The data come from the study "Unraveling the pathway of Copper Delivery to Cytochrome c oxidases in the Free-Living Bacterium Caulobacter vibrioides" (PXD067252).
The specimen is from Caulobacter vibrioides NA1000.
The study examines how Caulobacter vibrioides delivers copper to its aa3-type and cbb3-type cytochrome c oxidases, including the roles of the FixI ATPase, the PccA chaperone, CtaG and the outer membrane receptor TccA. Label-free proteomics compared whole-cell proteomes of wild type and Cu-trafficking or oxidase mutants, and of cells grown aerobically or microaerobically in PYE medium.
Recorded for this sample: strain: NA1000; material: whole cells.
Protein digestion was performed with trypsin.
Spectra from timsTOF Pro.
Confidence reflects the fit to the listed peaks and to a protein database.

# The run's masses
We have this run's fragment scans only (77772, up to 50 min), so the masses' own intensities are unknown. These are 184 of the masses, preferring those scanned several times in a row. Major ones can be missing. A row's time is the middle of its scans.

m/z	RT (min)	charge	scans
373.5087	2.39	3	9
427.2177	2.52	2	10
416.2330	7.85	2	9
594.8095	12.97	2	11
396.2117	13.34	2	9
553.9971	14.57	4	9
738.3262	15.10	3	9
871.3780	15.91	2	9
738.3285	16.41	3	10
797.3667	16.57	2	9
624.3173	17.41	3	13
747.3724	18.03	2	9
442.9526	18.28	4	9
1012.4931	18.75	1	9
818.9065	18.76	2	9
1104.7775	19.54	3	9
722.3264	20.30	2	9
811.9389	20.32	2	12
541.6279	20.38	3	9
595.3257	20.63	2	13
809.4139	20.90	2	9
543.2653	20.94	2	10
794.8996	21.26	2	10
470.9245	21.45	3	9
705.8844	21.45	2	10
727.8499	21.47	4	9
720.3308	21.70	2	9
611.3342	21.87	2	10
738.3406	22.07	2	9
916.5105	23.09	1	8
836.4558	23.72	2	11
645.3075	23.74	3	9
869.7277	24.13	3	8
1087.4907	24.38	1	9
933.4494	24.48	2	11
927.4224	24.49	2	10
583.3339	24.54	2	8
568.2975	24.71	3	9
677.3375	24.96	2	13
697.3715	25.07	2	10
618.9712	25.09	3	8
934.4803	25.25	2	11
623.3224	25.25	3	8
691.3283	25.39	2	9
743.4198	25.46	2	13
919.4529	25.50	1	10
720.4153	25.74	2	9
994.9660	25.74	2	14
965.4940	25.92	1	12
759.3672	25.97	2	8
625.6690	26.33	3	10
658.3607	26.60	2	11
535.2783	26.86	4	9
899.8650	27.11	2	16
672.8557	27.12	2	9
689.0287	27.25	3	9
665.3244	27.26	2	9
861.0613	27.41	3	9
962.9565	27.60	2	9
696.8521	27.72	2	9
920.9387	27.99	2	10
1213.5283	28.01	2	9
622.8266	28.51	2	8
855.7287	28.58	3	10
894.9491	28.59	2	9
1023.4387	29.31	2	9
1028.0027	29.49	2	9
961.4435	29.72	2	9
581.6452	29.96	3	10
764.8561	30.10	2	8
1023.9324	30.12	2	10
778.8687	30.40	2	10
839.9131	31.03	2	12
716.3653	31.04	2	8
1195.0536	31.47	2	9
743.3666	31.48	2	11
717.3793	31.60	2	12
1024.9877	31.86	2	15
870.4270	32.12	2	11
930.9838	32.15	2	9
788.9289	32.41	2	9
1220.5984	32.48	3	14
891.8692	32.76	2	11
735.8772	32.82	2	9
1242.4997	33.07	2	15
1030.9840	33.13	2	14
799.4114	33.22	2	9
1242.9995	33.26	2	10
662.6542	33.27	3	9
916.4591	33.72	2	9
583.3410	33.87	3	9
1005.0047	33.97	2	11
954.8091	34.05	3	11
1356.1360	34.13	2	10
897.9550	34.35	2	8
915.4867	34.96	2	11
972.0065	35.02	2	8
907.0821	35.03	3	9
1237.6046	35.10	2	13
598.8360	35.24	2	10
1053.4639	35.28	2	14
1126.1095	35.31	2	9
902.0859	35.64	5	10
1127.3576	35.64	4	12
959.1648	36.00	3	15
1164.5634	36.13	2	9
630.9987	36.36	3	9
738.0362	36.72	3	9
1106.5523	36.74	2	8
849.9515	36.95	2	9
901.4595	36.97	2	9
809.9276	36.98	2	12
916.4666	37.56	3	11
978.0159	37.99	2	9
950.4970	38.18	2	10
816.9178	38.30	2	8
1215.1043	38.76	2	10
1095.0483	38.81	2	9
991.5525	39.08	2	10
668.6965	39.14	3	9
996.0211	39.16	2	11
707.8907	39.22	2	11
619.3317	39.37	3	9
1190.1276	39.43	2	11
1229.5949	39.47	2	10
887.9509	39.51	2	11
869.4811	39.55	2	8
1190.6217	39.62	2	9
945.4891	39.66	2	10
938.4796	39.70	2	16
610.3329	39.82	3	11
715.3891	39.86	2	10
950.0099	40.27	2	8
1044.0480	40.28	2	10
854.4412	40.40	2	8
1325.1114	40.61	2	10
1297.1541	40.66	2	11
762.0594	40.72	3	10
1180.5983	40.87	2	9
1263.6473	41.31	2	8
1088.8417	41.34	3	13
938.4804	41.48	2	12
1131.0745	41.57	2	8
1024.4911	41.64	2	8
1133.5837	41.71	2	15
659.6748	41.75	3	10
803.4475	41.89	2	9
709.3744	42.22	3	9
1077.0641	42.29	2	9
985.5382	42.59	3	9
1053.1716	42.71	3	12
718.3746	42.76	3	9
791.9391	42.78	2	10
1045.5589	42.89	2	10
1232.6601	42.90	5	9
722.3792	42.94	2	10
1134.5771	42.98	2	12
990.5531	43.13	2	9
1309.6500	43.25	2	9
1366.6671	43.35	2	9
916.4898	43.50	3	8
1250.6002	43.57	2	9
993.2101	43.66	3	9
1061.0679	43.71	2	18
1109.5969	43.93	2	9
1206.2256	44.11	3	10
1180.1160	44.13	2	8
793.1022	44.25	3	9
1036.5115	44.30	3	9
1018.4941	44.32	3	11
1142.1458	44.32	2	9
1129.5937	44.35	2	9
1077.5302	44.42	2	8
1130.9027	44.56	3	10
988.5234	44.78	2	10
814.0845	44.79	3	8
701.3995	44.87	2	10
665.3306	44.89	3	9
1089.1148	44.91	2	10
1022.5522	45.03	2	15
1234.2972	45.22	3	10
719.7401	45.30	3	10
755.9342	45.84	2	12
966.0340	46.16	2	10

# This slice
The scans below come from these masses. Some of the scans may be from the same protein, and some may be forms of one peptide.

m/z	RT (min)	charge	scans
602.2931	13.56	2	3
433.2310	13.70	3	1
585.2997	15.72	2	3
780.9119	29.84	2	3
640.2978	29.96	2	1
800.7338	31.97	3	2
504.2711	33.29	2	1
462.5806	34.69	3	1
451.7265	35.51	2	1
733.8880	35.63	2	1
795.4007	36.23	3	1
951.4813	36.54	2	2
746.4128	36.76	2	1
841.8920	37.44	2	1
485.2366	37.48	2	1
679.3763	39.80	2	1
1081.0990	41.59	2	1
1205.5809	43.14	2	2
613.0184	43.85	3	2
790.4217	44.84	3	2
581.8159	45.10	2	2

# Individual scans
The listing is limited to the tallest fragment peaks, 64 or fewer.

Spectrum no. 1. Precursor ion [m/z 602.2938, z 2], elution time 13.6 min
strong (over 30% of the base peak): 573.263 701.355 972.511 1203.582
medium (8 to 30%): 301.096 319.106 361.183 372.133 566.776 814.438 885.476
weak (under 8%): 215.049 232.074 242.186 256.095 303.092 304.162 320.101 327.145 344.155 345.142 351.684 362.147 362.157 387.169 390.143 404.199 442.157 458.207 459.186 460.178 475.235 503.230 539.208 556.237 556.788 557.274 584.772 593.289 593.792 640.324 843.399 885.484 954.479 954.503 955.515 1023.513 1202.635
Likeliest peptide: AC(cam)SAIKPDGER
Assignment confidence: 99%
Peak annotations:
m/z 304.162: y(2) +ER
m/z 361.183: y(3) +G
m/z 573.263: y(5) +PD
m/z 701.355: y(6) +K
m/z 814.438: y(7) +I
m/z 885.476: y(8) +A
m/z 972.511: y(9) +S
m/z 566.776: y(10)++ +C(cam)
m/z 232.074: b(2) +AC(cam)
m/z 319.106: b(3) +S
m/z 390.143: b(4) +A
m/z 503.230: b(5) +I
m/z 843.399: b(8) +KPD
m/z 344.155: y(3)-NH3
m/z 459.186: y(4)-NH3
m/z 556.237: y(5)-NH3
m/z 954.503: y(9)-H2O
m/z 301.096: b(3)-H2O
m/z 372.133: b(4)-H2O
m/z 362.147: a(4)
m/z 475.235: a(5)
m/z 593.289: prec-H2O++
m/z 1203.582: prec
m/z 242.186: int. IK

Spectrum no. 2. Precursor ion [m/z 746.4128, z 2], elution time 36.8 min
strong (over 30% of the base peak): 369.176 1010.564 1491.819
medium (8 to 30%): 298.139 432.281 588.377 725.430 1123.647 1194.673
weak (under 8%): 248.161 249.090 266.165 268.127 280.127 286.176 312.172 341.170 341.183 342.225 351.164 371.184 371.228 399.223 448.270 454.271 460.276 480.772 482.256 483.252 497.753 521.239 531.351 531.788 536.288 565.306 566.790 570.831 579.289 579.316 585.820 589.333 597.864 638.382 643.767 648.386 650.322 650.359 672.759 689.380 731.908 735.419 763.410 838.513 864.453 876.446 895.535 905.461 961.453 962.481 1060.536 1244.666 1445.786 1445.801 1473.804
Likeliest peptide: EPAFMRATRATLK
Assignment confidence: 90%
Peak annotations:
m/z 432.281: y(4)
m/z 588.377: y(5) +R
m/z 1194.673: y(10)
m/z 298.139: b(3) +EPA
m/z 1060.536: b(9)
m/z 589.333: y(10)-NH3++
m/z 280.127: b(3)-H2O

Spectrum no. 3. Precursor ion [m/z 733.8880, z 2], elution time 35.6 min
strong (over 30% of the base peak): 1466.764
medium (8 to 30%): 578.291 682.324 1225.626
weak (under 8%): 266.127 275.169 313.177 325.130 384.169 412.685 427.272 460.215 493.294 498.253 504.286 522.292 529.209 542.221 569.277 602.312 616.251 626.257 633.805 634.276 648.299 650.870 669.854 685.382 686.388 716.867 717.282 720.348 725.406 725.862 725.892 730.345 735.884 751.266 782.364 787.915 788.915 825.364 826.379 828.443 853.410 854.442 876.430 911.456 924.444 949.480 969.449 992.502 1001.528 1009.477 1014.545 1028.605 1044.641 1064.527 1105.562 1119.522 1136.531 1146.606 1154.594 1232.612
Likeliest peptide: GALAGKDFDFNLAK
Assignment confidence: 90%
Peak annotations:
m/z 854.442: y(7)
m/z 969.449: y(8) +D
m/z 1154.594: y(10) +GK
m/z 1225.626: y(11) +A
m/z 669.854: y(12)++ +L
m/z 1136.531: b(11)
m/z 569.277: y(10)-NH3++
m/z 1119.522: b(11)-NH3
m/z 1232.612: b(12)-NH3
m/z 1466.764: prec

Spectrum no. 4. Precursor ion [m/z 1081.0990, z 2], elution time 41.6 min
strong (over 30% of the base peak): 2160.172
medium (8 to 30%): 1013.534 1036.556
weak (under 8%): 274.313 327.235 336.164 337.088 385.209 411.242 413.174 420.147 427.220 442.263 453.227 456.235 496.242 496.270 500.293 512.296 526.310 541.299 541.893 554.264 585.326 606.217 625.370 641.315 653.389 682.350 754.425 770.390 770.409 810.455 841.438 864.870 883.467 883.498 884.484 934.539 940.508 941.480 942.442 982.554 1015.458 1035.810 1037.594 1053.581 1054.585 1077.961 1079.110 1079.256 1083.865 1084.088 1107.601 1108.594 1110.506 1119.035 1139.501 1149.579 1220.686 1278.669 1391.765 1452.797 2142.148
Likeliest peptide: AEASLINALGLAPGQEITHVR as its M+1 isotope
Assignment confidence: 90%
Peak annotations:
m/z 411.242: y(3) +HVR
m/z 512.296: y(4) +T
m/z 625.370: y(5) +I
m/z 754.425: y(6) +E
m/z 1036.556: y(9) +PGQ
m/z 1107.601: y(10) +A
m/z 1220.686: y(11) +L
m/z 585.326: b(6)
m/z 770.409: b(8) +NA
m/z 883.498: b(9) +L
m/z 940.508: b(10) +G
m/z 1053.581: b(11) +L
m/z 682.350: b(7)-NH3
m/z 2160.172: prec
m/z 1054.585: b(11) isotope

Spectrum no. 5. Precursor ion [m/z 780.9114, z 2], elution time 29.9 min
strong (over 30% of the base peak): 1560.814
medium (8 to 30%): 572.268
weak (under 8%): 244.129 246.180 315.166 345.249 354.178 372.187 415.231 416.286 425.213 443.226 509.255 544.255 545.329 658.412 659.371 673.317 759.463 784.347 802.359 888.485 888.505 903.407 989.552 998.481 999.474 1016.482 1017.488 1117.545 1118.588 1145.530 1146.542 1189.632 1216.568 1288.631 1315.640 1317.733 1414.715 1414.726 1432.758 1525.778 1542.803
Likeliest peptide: GADKAETETLEAVVK
Assignment confidence: 99%
Peak annotations:
m/z 246.180: y(2) +VK
m/z 345.249: y(3) +V
m/z 416.286: y(4) +A
m/z 545.329: y(5) +E
m/z 658.412: y(6) +L
m/z 759.463: y(7) +T
m/z 888.505: y(8) +E
m/z 989.552: y(9) +T
m/z 1118.588: y(10) +E
m/z 1189.632: y(11) +A
m/z 1317.733: y(12) +K
m/z 659.371: y(12)++
m/z 1432.758: y(13) +D
m/z 372.187: b(4)
m/z 443.226: b(5) +A
m/z 572.268: b(6) +E
m/z 673.317: b(7) +T
m/z 802.359: b(8) +E
m/z 903.407: b(9) +T
m/z 1016.482: b(10) +L
m/z 1145.530: b(11) +E
m/z 1216.568: b(12) +A
m/z 1315.640: b(13) +V
m/z 1414.715: b(14) +V
m/z 1414.726: y(13)-H2O
m/z 354.178: b(4)-H2O
m/z 425.213: b(5)-H2O
m/z 784.347: b(8)-H2O
m/z 998.481: b(10)-H2O
m/z 999.474: b(10)-NH3
m/z 415.231: a(5)
m/z 1117.545: a(11)
m/z 1560.814: prec
m/z 244.129: int. DK
m/z 315.166: int. ADK

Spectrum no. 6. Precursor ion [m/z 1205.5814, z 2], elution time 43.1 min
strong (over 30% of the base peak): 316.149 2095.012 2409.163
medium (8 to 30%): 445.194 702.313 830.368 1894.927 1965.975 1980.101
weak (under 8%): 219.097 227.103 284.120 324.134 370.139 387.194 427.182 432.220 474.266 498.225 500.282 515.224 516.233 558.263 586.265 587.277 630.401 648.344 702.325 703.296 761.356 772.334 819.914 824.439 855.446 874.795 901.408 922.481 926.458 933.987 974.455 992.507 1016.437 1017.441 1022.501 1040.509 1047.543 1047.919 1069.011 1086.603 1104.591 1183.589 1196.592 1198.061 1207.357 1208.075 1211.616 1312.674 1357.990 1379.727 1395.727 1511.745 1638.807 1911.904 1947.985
Likeliest peptide: SVEALPLHEAYLADAGAWAEPEA
Assignment confidence: 99%
Peak annotations:
m/z 219.097: y(2) +EA
m/z 445.194: y(4) +EP
m/z 516.233: y(5) +A
m/z 702.313: y(6) +W
m/z 830.368: y(8) +GA
m/z 901.408: y(9) +A
m/z 1016.437: y(10) +D
m/z 316.149: b(3) +SVE
m/z 387.194: b(4) +A
m/z 1047.543: b(10)
m/z 1894.927: b(18)
m/z 1965.975: b(19) +A
m/z 2095.012: b(20) +E
m/z 427.182: y(4)-H2O
m/z 498.225: y(5)-H2O
m/z 1947.985: b(19)-H2O
m/z 1196.592: prec-H2O++
m/z 227.103: int. EP
m/z 1017.441: y(10) isotope

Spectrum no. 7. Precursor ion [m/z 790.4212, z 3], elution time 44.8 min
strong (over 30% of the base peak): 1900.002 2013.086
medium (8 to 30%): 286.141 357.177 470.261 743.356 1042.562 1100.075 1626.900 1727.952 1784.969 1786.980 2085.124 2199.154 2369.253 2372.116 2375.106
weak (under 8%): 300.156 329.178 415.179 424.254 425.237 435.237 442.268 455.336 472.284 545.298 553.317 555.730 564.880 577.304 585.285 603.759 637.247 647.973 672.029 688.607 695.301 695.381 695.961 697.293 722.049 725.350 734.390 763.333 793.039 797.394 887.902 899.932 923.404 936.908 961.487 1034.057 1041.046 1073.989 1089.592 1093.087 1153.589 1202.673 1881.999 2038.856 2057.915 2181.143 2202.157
Likeliest peptide: GLDAIDGTPVLDIKPVMSGFAPR
Assignment confidence: 90%
Peak annotations:
m/z 961.487: y(9)
m/z 1089.592: y(10) +K
m/z 545.298: y(10)++
m/z 1202.673: y(11) +I
m/z 1626.900: y(15)
m/z 1727.952: y(16) +T
m/z 1784.969: y(17) +G
m/z 1900.002: y(18) +D
m/z 2013.086: y(19) +I
m/z 1042.562: y(20)++ +A
m/z 695.381: y(20)+++
m/z 2199.154: y(21) +D
m/z 1100.075: y(21)++
m/z 286.141: b(3) +GLD
m/z 357.177: b(4) +A
m/z 470.261: b(5) +I
m/z 585.285: b(6) +D
m/z 743.356: b(8) +GT
m/z 1881.999: y(18)-H2O
m/z 1034.057: y(20)-NH3++
m/z 2181.143: y(21)-H2O
m/z 725.350: b(8)-H2O
m/z 1041.046: b(21)-NH3++
m/z 442.268: a(5)
m/z 2369.253: prec
m/z 300.156: int. LDA
m/z 415.179: int. DAID
m/z 425.237: int. PVLD

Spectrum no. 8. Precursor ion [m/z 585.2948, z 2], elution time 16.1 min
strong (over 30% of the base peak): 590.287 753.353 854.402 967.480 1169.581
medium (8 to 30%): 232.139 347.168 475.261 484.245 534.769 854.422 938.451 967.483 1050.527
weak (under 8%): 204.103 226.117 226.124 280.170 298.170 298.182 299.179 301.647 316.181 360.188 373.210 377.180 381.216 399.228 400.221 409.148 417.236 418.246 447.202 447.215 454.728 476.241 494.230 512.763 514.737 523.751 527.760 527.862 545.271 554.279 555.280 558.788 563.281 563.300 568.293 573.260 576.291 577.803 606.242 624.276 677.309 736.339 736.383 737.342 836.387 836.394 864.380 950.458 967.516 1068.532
Likeliest peptide: TTLTYDKDGR
Assignment confidence: 99%
Peak annotations:
m/z 232.139: y(2) +GR
m/z 347.168: y(3) +D
m/z 475.261: y(4) +K
m/z 590.287: y(5) +D
m/z 753.353: y(6) +Y
m/z 377.180: y(6)++
m/z 854.402: y(7) +T
m/z 967.483: y(8) +L
m/z 484.245: y(8)++
m/z 1068.532: y(9) +T
m/z 534.769: y(9)++
m/z 417.236: b(4)
m/z 938.451: b(8)
m/z 573.260: y(5)-NH3
m/z 836.387: y(7)-H2O
m/z 950.458: y(8)-NH3
m/z 1050.527: y(9)-H2O
m/z 399.228: b(4)-H2O
m/z 677.309: b(6)-H2O
m/z 576.291: prec-H2O++
m/z 1169.581: prec

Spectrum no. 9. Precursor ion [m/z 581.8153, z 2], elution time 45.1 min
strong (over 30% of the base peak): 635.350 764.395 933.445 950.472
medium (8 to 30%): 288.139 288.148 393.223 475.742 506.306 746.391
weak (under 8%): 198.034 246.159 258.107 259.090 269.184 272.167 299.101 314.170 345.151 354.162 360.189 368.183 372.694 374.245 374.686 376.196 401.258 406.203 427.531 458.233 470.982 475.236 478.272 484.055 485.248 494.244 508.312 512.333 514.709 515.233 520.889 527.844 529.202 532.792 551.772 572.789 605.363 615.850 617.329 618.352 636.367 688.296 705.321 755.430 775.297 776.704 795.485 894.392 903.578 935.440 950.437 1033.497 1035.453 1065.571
Likeliest peptide: VLWEELFAR
Assignment confidence: 99%
Peak annotations:
m/z 246.159: y(2) +AR
m/z 393.223: y(3) +F
m/z 506.306: y(4) +L
m/z 635.350: y(5) +E
m/z 764.395: y(6) +E
m/z 950.472: y(7) +W
m/z 475.742: y(7)++
m/z 376.196: y(3)-NH3
m/z 746.391: y(6)-H2O
m/z 933.445: y(7)-NH3
m/z 259.090: int. EE

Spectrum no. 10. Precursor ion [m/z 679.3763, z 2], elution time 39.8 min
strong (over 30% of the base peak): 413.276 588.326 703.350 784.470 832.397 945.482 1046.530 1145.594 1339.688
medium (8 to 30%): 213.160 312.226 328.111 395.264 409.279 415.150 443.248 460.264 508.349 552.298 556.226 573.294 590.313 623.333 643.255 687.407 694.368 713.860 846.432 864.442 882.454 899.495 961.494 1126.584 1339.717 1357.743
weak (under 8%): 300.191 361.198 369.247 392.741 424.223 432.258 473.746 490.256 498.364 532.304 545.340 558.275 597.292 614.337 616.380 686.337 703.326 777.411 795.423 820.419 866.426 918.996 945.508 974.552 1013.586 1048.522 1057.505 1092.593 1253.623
Likeliest peptide: LVVTLEDGAVWR
Assignment confidence: 99%
Peak annotations:
m/z 361.198: y(2) +WR
m/z 460.264: y(3) +V
m/z 588.326: y(5) +GA
m/z 703.350: y(6) +D
m/z 832.397: y(7) +E
m/z 945.482: y(8) +L
m/z 1046.530: y(9) +T
m/z 1145.594: y(10) +V
m/z 573.294: y(10)++
m/z 213.160: b(2) +LV
m/z 312.226: b(3) +V
m/z 413.276: b(4) +T
m/z 443.248: y(3)-NH3
m/z 686.337: y(6)-NH3
m/z 395.264: b(4)-H2O
m/z 508.349: b(5)-H2O
m/z 1357.743: prec
m/z 300.191: int. VVT

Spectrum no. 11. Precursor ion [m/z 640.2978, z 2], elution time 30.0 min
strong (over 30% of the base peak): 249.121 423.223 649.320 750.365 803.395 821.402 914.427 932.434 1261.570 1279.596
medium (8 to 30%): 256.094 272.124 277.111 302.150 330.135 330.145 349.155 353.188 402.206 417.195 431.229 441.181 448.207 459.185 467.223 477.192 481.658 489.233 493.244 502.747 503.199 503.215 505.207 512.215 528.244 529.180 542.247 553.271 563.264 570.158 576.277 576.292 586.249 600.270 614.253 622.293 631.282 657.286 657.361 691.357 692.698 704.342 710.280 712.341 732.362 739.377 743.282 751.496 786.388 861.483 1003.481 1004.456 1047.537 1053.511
Likeliest peptide: EFAE(-h2o)ATPEFEK
Assignment confidence: 90%
Peak annotations:
m/z 423.223: y(3) +FEK
m/z 649.320: y(5) +PE
m/z 750.365: y(6) +T
m/z 821.402: y(7) +A
m/z 932.434: y(8) +E(-h2o)
m/z 1003.481: y(9) +A
m/z 459.185: b(4)
m/z 732.362: y(6)-H2O
m/z 803.395: y(7)-H2O
m/z 914.427: y(8)-H2O
m/z 330.145: b(3)-H2O
m/z 441.181: b(4)-H2O
m/z 512.215: b(5)-H2O
m/z 249.121: a(2)
m/z 503.215: int. PEFE

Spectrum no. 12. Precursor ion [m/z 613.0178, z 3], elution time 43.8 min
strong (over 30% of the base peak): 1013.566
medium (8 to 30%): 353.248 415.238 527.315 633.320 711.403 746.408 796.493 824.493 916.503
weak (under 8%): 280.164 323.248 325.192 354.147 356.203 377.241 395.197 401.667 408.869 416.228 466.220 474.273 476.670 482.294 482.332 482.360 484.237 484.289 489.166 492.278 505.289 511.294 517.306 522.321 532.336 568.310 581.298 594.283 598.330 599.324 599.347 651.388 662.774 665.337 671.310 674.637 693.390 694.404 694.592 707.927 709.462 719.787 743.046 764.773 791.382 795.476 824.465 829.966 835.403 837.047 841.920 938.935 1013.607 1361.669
Likeliest peptide: VKADPSLIPGLIEESIR
Assignment confidence: 90%
Peak annotations:
m/z 633.320: y(5)
m/z 746.408: y(6) +I
m/z 916.503: y(8) +GL
m/z 1013.566: y(9) +P
m/z 511.294: b(5)
m/z 598.330: b(6) +S
m/z 711.403: b(7) +L
m/z 356.203: b(7)++
m/z 824.493: b(8) +I
m/z 581.298: b(6)-NH3
m/z 693.390: b(7)-H2O
m/z 796.493: a(8)

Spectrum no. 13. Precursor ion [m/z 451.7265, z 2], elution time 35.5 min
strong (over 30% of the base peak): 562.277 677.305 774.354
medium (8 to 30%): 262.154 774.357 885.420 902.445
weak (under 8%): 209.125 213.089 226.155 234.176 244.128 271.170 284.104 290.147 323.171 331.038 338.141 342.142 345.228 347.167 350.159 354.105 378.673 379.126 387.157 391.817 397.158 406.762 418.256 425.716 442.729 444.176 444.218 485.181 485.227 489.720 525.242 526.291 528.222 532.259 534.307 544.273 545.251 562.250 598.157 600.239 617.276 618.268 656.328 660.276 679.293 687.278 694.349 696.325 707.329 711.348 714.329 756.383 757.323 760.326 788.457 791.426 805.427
Likeliest peptide: KPDWSNR
Assignment confidence: 80%
Peak annotations:
m/z 562.277: y(4)
m/z 677.305: y(5) +D
m/z 774.354: y(6) +P
m/z 226.155: b(2) +KP
m/z 544.273: y(4)-H2O
m/z 545.251: y(4)-NH3
m/z 660.276: y(5)-NH3
m/z 757.323: y(6)-NH3
m/z 378.673: y(6)-H2O++
m/z 209.125: b(2)-NH3
m/z 323.171: b(3)-H2O
m/z 442.729: prec-H2O++
m/z 902.445: prec
m/z 213.089: int. PD
m/z 600.239: int. PDWSN

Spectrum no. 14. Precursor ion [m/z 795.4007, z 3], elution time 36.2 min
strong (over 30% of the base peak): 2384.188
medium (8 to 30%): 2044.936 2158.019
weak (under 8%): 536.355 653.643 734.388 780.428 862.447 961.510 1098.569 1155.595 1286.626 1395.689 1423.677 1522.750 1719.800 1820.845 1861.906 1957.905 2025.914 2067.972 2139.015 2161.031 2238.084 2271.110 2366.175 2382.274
Likeliest peptide: ILLSHTDGNFMGHVQQTMGAVK
Assignment confidence: 99%
Peak annotations:
m/z 734.388: y(7)
m/z 862.447: y(8) +Q
m/z 961.510: y(9) +V
m/z 1155.595: y(11) +GH
m/z 1719.800: y(16)
m/z 1820.845: y(17) +T
m/z 1957.905: y(18) +H
m/z 2044.936: y(19) +S
m/z 2158.019: y(20) +L
m/z 2271.110: y(21) +L
m/z 780.428: b(7)
m/z 1098.569: b(10) +GNF
m/z 1286.626: b(12) +MG
m/z 1423.677: b(13) +H
m/z 1522.750: b(14) +V
m/z 2067.972: b(19)
m/z 2139.015: b(20) +A
m/z 2238.084: b(21) +V
m/z 1861.906: b(17)-H2O
m/z 1395.689: a(13)
m/z 2384.188: prec

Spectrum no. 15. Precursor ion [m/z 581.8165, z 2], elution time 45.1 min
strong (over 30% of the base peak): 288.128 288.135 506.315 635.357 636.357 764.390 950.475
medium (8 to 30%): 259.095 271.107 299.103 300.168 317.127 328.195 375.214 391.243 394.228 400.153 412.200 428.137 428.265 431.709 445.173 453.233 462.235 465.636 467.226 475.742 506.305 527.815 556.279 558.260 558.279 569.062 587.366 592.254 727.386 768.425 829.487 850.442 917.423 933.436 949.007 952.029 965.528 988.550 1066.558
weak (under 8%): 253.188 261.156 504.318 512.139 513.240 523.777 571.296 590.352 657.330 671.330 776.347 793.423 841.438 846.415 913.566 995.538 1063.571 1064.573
Same precursor as scan 9 and at about the same time. Shared peaks include scan 9's y(4), y(5), y(6), y(7) and y(7)++.
Likeliest peptide: VLWEELFAR
Assignment confidence: 99%
Peak annotations:
m/z 506.305: y(4)
m/z 635.357: y(5) +E
m/z 764.390: y(6) +E
m/z 950.475: y(7) +W
m/z 475.742: y(7)++
m/z 1063.571: y(8) +L
m/z 657.330: b(5)
m/z 375.214: y(3)-H2O
m/z 933.436: y(7)-NH3
m/z 467.226: y(7)-NH3++
m/z 523.777: y(8)-NH3++
m/z 445.173: int. WEE
m/z 558.260: int. LWEE
m/z 1064.573: y(8) isotope

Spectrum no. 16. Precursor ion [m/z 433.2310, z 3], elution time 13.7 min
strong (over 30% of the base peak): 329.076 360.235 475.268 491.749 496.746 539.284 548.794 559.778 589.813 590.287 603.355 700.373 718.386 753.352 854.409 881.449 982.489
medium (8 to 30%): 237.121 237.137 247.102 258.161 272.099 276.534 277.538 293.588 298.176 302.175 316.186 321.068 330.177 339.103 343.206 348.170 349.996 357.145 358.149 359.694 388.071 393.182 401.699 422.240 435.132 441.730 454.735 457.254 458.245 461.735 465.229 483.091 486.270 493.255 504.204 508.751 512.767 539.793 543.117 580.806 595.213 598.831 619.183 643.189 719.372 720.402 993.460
Compared with scan 8, this peptide measures about 128.10 Da heavier. Moved by the same mass: that scan's y(2) to 360.235 (y(3) here), y(3) to 475.268 (y(4) here), y(4) to 603.355 (y(5) here), y(5) to 718.386 (y(6) here), y(6) to 881.449 (y(7) here).
Likeliest peptide: TTLTYDKDGRK
Assignment confidence: 99%
Peak annotations:
m/z 360.235: y(3) +GRK
m/z 475.268: y(4) +D
m/z 603.355: y(5) +K
m/z 718.386: y(6) +D
m/z 359.694: y(6)++
m/z 881.449: y(7) +Y
m/z 982.489: y(8) +T
m/z 491.749: y(8)++
m/z 316.186: b(3) +TTL
m/z 343.206: y(3)-NH3
m/z 457.254: y(4)-H2O
m/z 458.245: y(4)-NH3
m/z 700.373: y(6)-H2O
m/z 539.284: y(9)-H2O++
m/z 589.813: y(10)-H2O++
m/z 298.176: b(3)-H2O

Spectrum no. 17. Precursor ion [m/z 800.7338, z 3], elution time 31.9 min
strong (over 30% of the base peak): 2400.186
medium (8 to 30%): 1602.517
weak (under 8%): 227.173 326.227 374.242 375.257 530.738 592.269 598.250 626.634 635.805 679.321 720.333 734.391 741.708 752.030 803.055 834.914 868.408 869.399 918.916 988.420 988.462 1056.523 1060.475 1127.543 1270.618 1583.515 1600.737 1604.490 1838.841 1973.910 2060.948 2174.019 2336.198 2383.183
Compared with scan 14, this peptide measures about 16.00 Da heavier. Shared peaks include that scan's y(7). Moved by the same mass: that scan's y(18) to 1973.910, y(19) to 2060.948, y(20) to 2174.019.
Likeliest peptide: ILLSHTDGNFM(ox)GHVQQTMGAVK
Assignment confidence: 90%
Peak annotations:
m/z 374.242: y(4)
m/z 734.391: y(7) +QTM
m/z 868.408: y(16)++
m/z 918.916: y(17)++ +T
m/z 1973.910: y(18) +H
m/z 2060.948: y(19) +S
m/z 2174.019: y(20) +L
m/z 227.173: b(2) +IL
m/z 720.333: b(13)++
m/z 1127.543: b(21)++
m/z 2400.186: prec

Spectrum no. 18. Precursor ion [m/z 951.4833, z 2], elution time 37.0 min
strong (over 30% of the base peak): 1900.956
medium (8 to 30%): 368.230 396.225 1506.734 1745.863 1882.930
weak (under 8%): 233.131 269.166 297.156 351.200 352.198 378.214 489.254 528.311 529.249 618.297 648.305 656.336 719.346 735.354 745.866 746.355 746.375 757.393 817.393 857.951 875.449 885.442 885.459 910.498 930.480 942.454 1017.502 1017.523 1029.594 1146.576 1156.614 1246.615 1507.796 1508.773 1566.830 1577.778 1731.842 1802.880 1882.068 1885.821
Likeliest peptide: VGPAAPYTQSIAQEAGWR
Assignment confidence: 99%
Peak annotations:
m/z 489.254: y(4)
m/z 618.297: y(5) +E
m/z 746.355: y(6) +Q
m/z 817.393: y(7) +A
m/z 930.480: y(8) +I
m/z 1017.502: y(9) +S
m/z 1246.615: y(11) +TQ
m/z 1506.734: y(13) +PY
m/z 1577.778: y(14) +A
m/z 1745.863: y(16) +PA
m/z 1802.880: y(17) +G
m/z 396.225: b(5)
m/z 656.336: b(7) +PY
m/z 757.393: b(8) +T
m/z 885.442: b(9) +Q
m/z 1156.614: b(12) +SIA
m/z 378.214: b(5)-H2O
m/z 368.230: a(5)
m/z 297.156: int. GPAA

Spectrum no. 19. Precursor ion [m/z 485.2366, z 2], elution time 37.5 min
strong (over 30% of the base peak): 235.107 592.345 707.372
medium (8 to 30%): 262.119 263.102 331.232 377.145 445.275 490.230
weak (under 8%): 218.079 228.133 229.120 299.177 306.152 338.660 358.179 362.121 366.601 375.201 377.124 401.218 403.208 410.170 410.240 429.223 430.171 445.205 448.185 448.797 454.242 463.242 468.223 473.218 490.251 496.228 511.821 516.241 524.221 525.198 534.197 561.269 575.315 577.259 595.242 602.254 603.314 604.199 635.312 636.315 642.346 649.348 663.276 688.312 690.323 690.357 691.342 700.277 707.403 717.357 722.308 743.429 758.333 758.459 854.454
Likeliest peptide: DFDFNLAK
Assignment confidence: 99%
Peak annotations:
m/z 331.232: y(3) +LAK
m/z 445.275: y(4) +N
m/z 592.345: y(5) +F
m/z 707.372: y(6) +D
m/z 854.454: y(7) +F
m/z 263.102: b(2) +DF
m/z 525.198: b(4) +DF
m/z 575.315: y(5)-NH3
m/z 690.357: y(6)-NH3
m/z 235.107: a(2)
m/z 228.133: int. NL
m/z 262.119: int. FN
m/z 375.201: int. FNL
m/z 377.145: int. DFN
m/z 410.170: int. FDF
m/z 490.230: int. DFNL

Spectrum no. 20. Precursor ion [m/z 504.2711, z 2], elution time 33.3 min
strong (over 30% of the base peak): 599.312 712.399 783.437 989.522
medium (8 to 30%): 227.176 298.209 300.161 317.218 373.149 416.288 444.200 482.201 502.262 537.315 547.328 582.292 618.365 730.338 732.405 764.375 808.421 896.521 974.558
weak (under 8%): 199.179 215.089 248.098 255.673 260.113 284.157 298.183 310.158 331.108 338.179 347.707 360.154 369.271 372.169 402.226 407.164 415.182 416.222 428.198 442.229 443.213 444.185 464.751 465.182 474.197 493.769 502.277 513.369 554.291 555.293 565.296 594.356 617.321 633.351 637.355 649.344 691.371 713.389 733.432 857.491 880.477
Likeliest peptide: QFNAMVGLK
Assignment confidence: 99%
Peak annotations:
m/z 317.218: y(3) +GLK
m/z 416.288: y(4) +V
m/z 547.328: y(5) +M
m/z 618.365: y(6) +A
m/z 732.405: y(7) +N
m/z 372.169: b(3)-H2O
m/z 373.149: b(3)-NH3
m/z 444.185: b(4)-NH3
m/z 730.338: b(7)-H2O

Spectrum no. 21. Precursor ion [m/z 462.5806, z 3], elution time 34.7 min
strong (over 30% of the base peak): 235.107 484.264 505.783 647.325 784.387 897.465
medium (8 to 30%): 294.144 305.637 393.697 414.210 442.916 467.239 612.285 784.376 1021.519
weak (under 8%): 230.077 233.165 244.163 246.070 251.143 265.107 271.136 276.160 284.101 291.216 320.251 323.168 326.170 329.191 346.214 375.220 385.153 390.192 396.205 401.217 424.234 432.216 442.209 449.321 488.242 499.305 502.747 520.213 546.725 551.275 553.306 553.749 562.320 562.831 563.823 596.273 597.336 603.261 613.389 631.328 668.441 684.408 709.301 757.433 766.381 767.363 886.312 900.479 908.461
Likeliest peptide: DFIILHYHATR
Assignment confidence: 99%
Peak annotations:
m/z 484.264: y(4)
m/z 647.325: y(5) +Y
m/z 784.387: y(6) +H
m/z 897.465: y(7) +L
m/z 505.783: y(8)++ +I
m/z 562.320: y(9)++ +I
m/z 375.220: y(9)+++
m/z 329.191: y(3)-H2O
m/z 467.239: y(4)-NH3
m/z 766.381: y(6)-H2O
m/z 767.363: y(6)-NH3
m/z 553.306: y(9)-H2O++
m/z 1021.519: b(8)-H2O
m/z 235.107: a(2)
m/z 551.275: int. LHYH

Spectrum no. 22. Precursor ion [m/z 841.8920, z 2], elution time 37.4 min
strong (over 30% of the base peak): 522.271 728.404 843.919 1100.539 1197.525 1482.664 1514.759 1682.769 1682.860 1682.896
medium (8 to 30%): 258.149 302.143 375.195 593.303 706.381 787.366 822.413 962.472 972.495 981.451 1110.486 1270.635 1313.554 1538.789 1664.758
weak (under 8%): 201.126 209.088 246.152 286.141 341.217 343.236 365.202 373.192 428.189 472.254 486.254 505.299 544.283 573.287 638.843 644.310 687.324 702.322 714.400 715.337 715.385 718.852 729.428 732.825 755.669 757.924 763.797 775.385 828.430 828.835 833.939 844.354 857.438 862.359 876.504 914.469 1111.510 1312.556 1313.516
Likeliest peptide: SIGLDSEC(cam)DLAFEAR
Assignment confidence: 99%
Peak annotations:
m/z 246.152: y(2) +AR
m/z 375.195: y(3) +E
m/z 522.271: y(4) +F
m/z 593.303: y(5) +A
m/z 706.381: y(6) +L
m/z 981.451: y(8) +C(cam)D
m/z 1110.486: y(9) +E
m/z 1197.525: y(10) +S
m/z 1312.556: y(11) +D
m/z 1482.664: y(13) +GL
m/z 201.126: b(2) +SI
m/z 258.149: b(3) +G
m/z 486.254: b(5) +LD
m/z 573.287: b(6) +S
m/z 702.322: b(7) +E
m/z 862.359: b(8) +C(cam)
m/z 732.825: y(13)-H2O++
m/z 844.354: b(8)-H2O
m/z 1682.769: prec
m/z 286.141: int. GLD

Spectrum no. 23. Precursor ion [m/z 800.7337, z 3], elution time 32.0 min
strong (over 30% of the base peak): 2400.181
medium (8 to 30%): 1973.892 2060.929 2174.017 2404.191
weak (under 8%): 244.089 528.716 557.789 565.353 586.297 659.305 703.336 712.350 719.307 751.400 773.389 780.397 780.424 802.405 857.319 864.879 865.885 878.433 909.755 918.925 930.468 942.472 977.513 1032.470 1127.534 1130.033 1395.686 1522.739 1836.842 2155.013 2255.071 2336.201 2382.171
Same precursor as scan 17 and at about the same time. A modification may sit on another residue here, which would move the fragments between the two sites. Recurring here: that scan's b(21)++, y(17)++, y(18), y(19) and y(20).
Likeliest peptide: ILLSHTDGNFMGHVQQTM(ox)GAVK
Assignment confidence: 99%
Peak annotations:
m/z 878.433: y(8)
m/z 977.513: y(9) +V
m/z 557.789: y(10)++ +H
m/z 586.297: y(11)++ +G
m/z 1836.842: y(17)
m/z 918.925: y(17)++
m/z 1973.892: y(18) +H
m/z 2060.929: y(19) +S
m/z 2174.017: y(20) +L
m/z 780.424: b(7)
m/z 712.350: b(13)++
m/z 1522.739: b(14) +V
m/z 2155.013: b(20)
m/z 1127.534: b(21)++ +V
m/z 703.336: b(13)-H2O++
m/z 2400.181: prec

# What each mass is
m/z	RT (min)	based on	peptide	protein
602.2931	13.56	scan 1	AC(cam)SAIKPDGER	Uncharacterized protein (A0A0H3CDE9)
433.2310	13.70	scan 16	TTLTYDKDGRK	AcrR-family transcriptional regulator (A0A0H3CD48)
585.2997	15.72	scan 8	TTLTYDKDGR	AcrR-family transcriptional regulator (A0A0H3CD48)
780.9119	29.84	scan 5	GADKAETETLEAVVK	Uncharacterized protein (A0A0H3CDE9)
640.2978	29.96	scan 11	EFAE(-h2o)ATPEFEK	thioredoxin-dependent peroxiredoxin (A0A0H3C7B2)
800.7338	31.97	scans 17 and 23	ILLSHTDGNFMGHVQQTM(ox)GAVK	thioredoxin-dependent peroxiredoxin (A0A0H3C7B2)
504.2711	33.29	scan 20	QFNAMVGLK	Pyridine nucleotide-disulfide oxidoreductase (A0A0H3C8H6)
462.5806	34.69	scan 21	DFIILHYHATR	Pyridine nucleotide-disulfide oxidoreductase (A0A0H3C8H6)
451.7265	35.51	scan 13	KPDWSNR (uncertain)	thioredoxin-dependent peroxiredoxin (A0A0H3C7B2), if the peptide is right
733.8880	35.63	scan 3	GALAGKDFDFNLAK	thioredoxin-dependent peroxiredoxin (A0A0H3C7B2)
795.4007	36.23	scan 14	ILLSHTDGNFMGHVQQTMGAVK	thioredoxin-dependent peroxiredoxin (A0A0H3C7B2)
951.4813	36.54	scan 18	VGPAAPYTQSIAQEAGWR	Pyridine nucleotide-disulfide oxidoreductase (A0A0H3C8H6)
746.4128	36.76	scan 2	EPAFMRATRATLK	Pyridine nucleotide-disulfide oxidoreductase (A0A0H3C8H6)
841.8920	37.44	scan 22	SIGLDSEC(cam)DLAFEAR	Phospholipase D (A0A0H3C739)
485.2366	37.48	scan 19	DFDFNLAK	thioredoxin-dependent peroxiredoxin (A0A0H3C7B2)
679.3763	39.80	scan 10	LVVTLEDGAVWR	Uncharacterized protein (A0A0H3CDE9)
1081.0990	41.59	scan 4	AEASLINALGLAPGQEITHVR as its M+1 isotope	Arginine N-succinyltransferase, beta chain (A0A0H3C7E0)
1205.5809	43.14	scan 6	SVEALPLHEAYLADAGAWAEPEA	Pyridine nucleotide-disulfide oxidoreductase (A0A0H3C8H6)
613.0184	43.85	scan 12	VKADPSLIPGLIEESIR	Cytochrome P450 (A0A0H3CA52)
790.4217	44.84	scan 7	GLDAIDGTPVLDIKPVMSGFAPR	TsaA-like domain-containing protein (A0A0H3C592)
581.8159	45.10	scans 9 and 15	VLWEELFAR	Cytochrome P450 (A0A0H3CA52)

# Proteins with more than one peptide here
- Scans 1, 5 and 10: 3 peptides of Uncharacterized protein (CCNA_02913, A0A0H3CDE9). These scans cover residues 43-53, 102-116 and 126-137 of its 185 residues.
- Scans 2, 6, 18, 20 and 21: 5 peptides of Pyridine nucleotide-disulfide oxidoreductase (CCNA_01598, A0A0H3C8H6). These scans cover residues 57-78, 252-269, 386-396 and 481-503 of its 503 residues.
- Scans 3, 11, 14, 17, 19 and 23: 4 peptides of thioredoxin-dependent peroxiredoxin (CCNA_01745, A0A0H3C7B2). These scans cover residues 36-49, 75-85 and 150-171 of its 177 residues. Scan 13 may belong here too.
- Scans 8 and 16: 2 peptides of AcrR-family transcriptional regulator (CCNA_03453, A0A0H3CD48). These scans cover residues 173-183 of its 209 residues.
- Scans 9, 12 and 15: 2 peptides of Cytochrome P450 (CCNA_02579, A0A0H3CA52). These scans cover residues 289-305 and 385-393 of its 424 residues.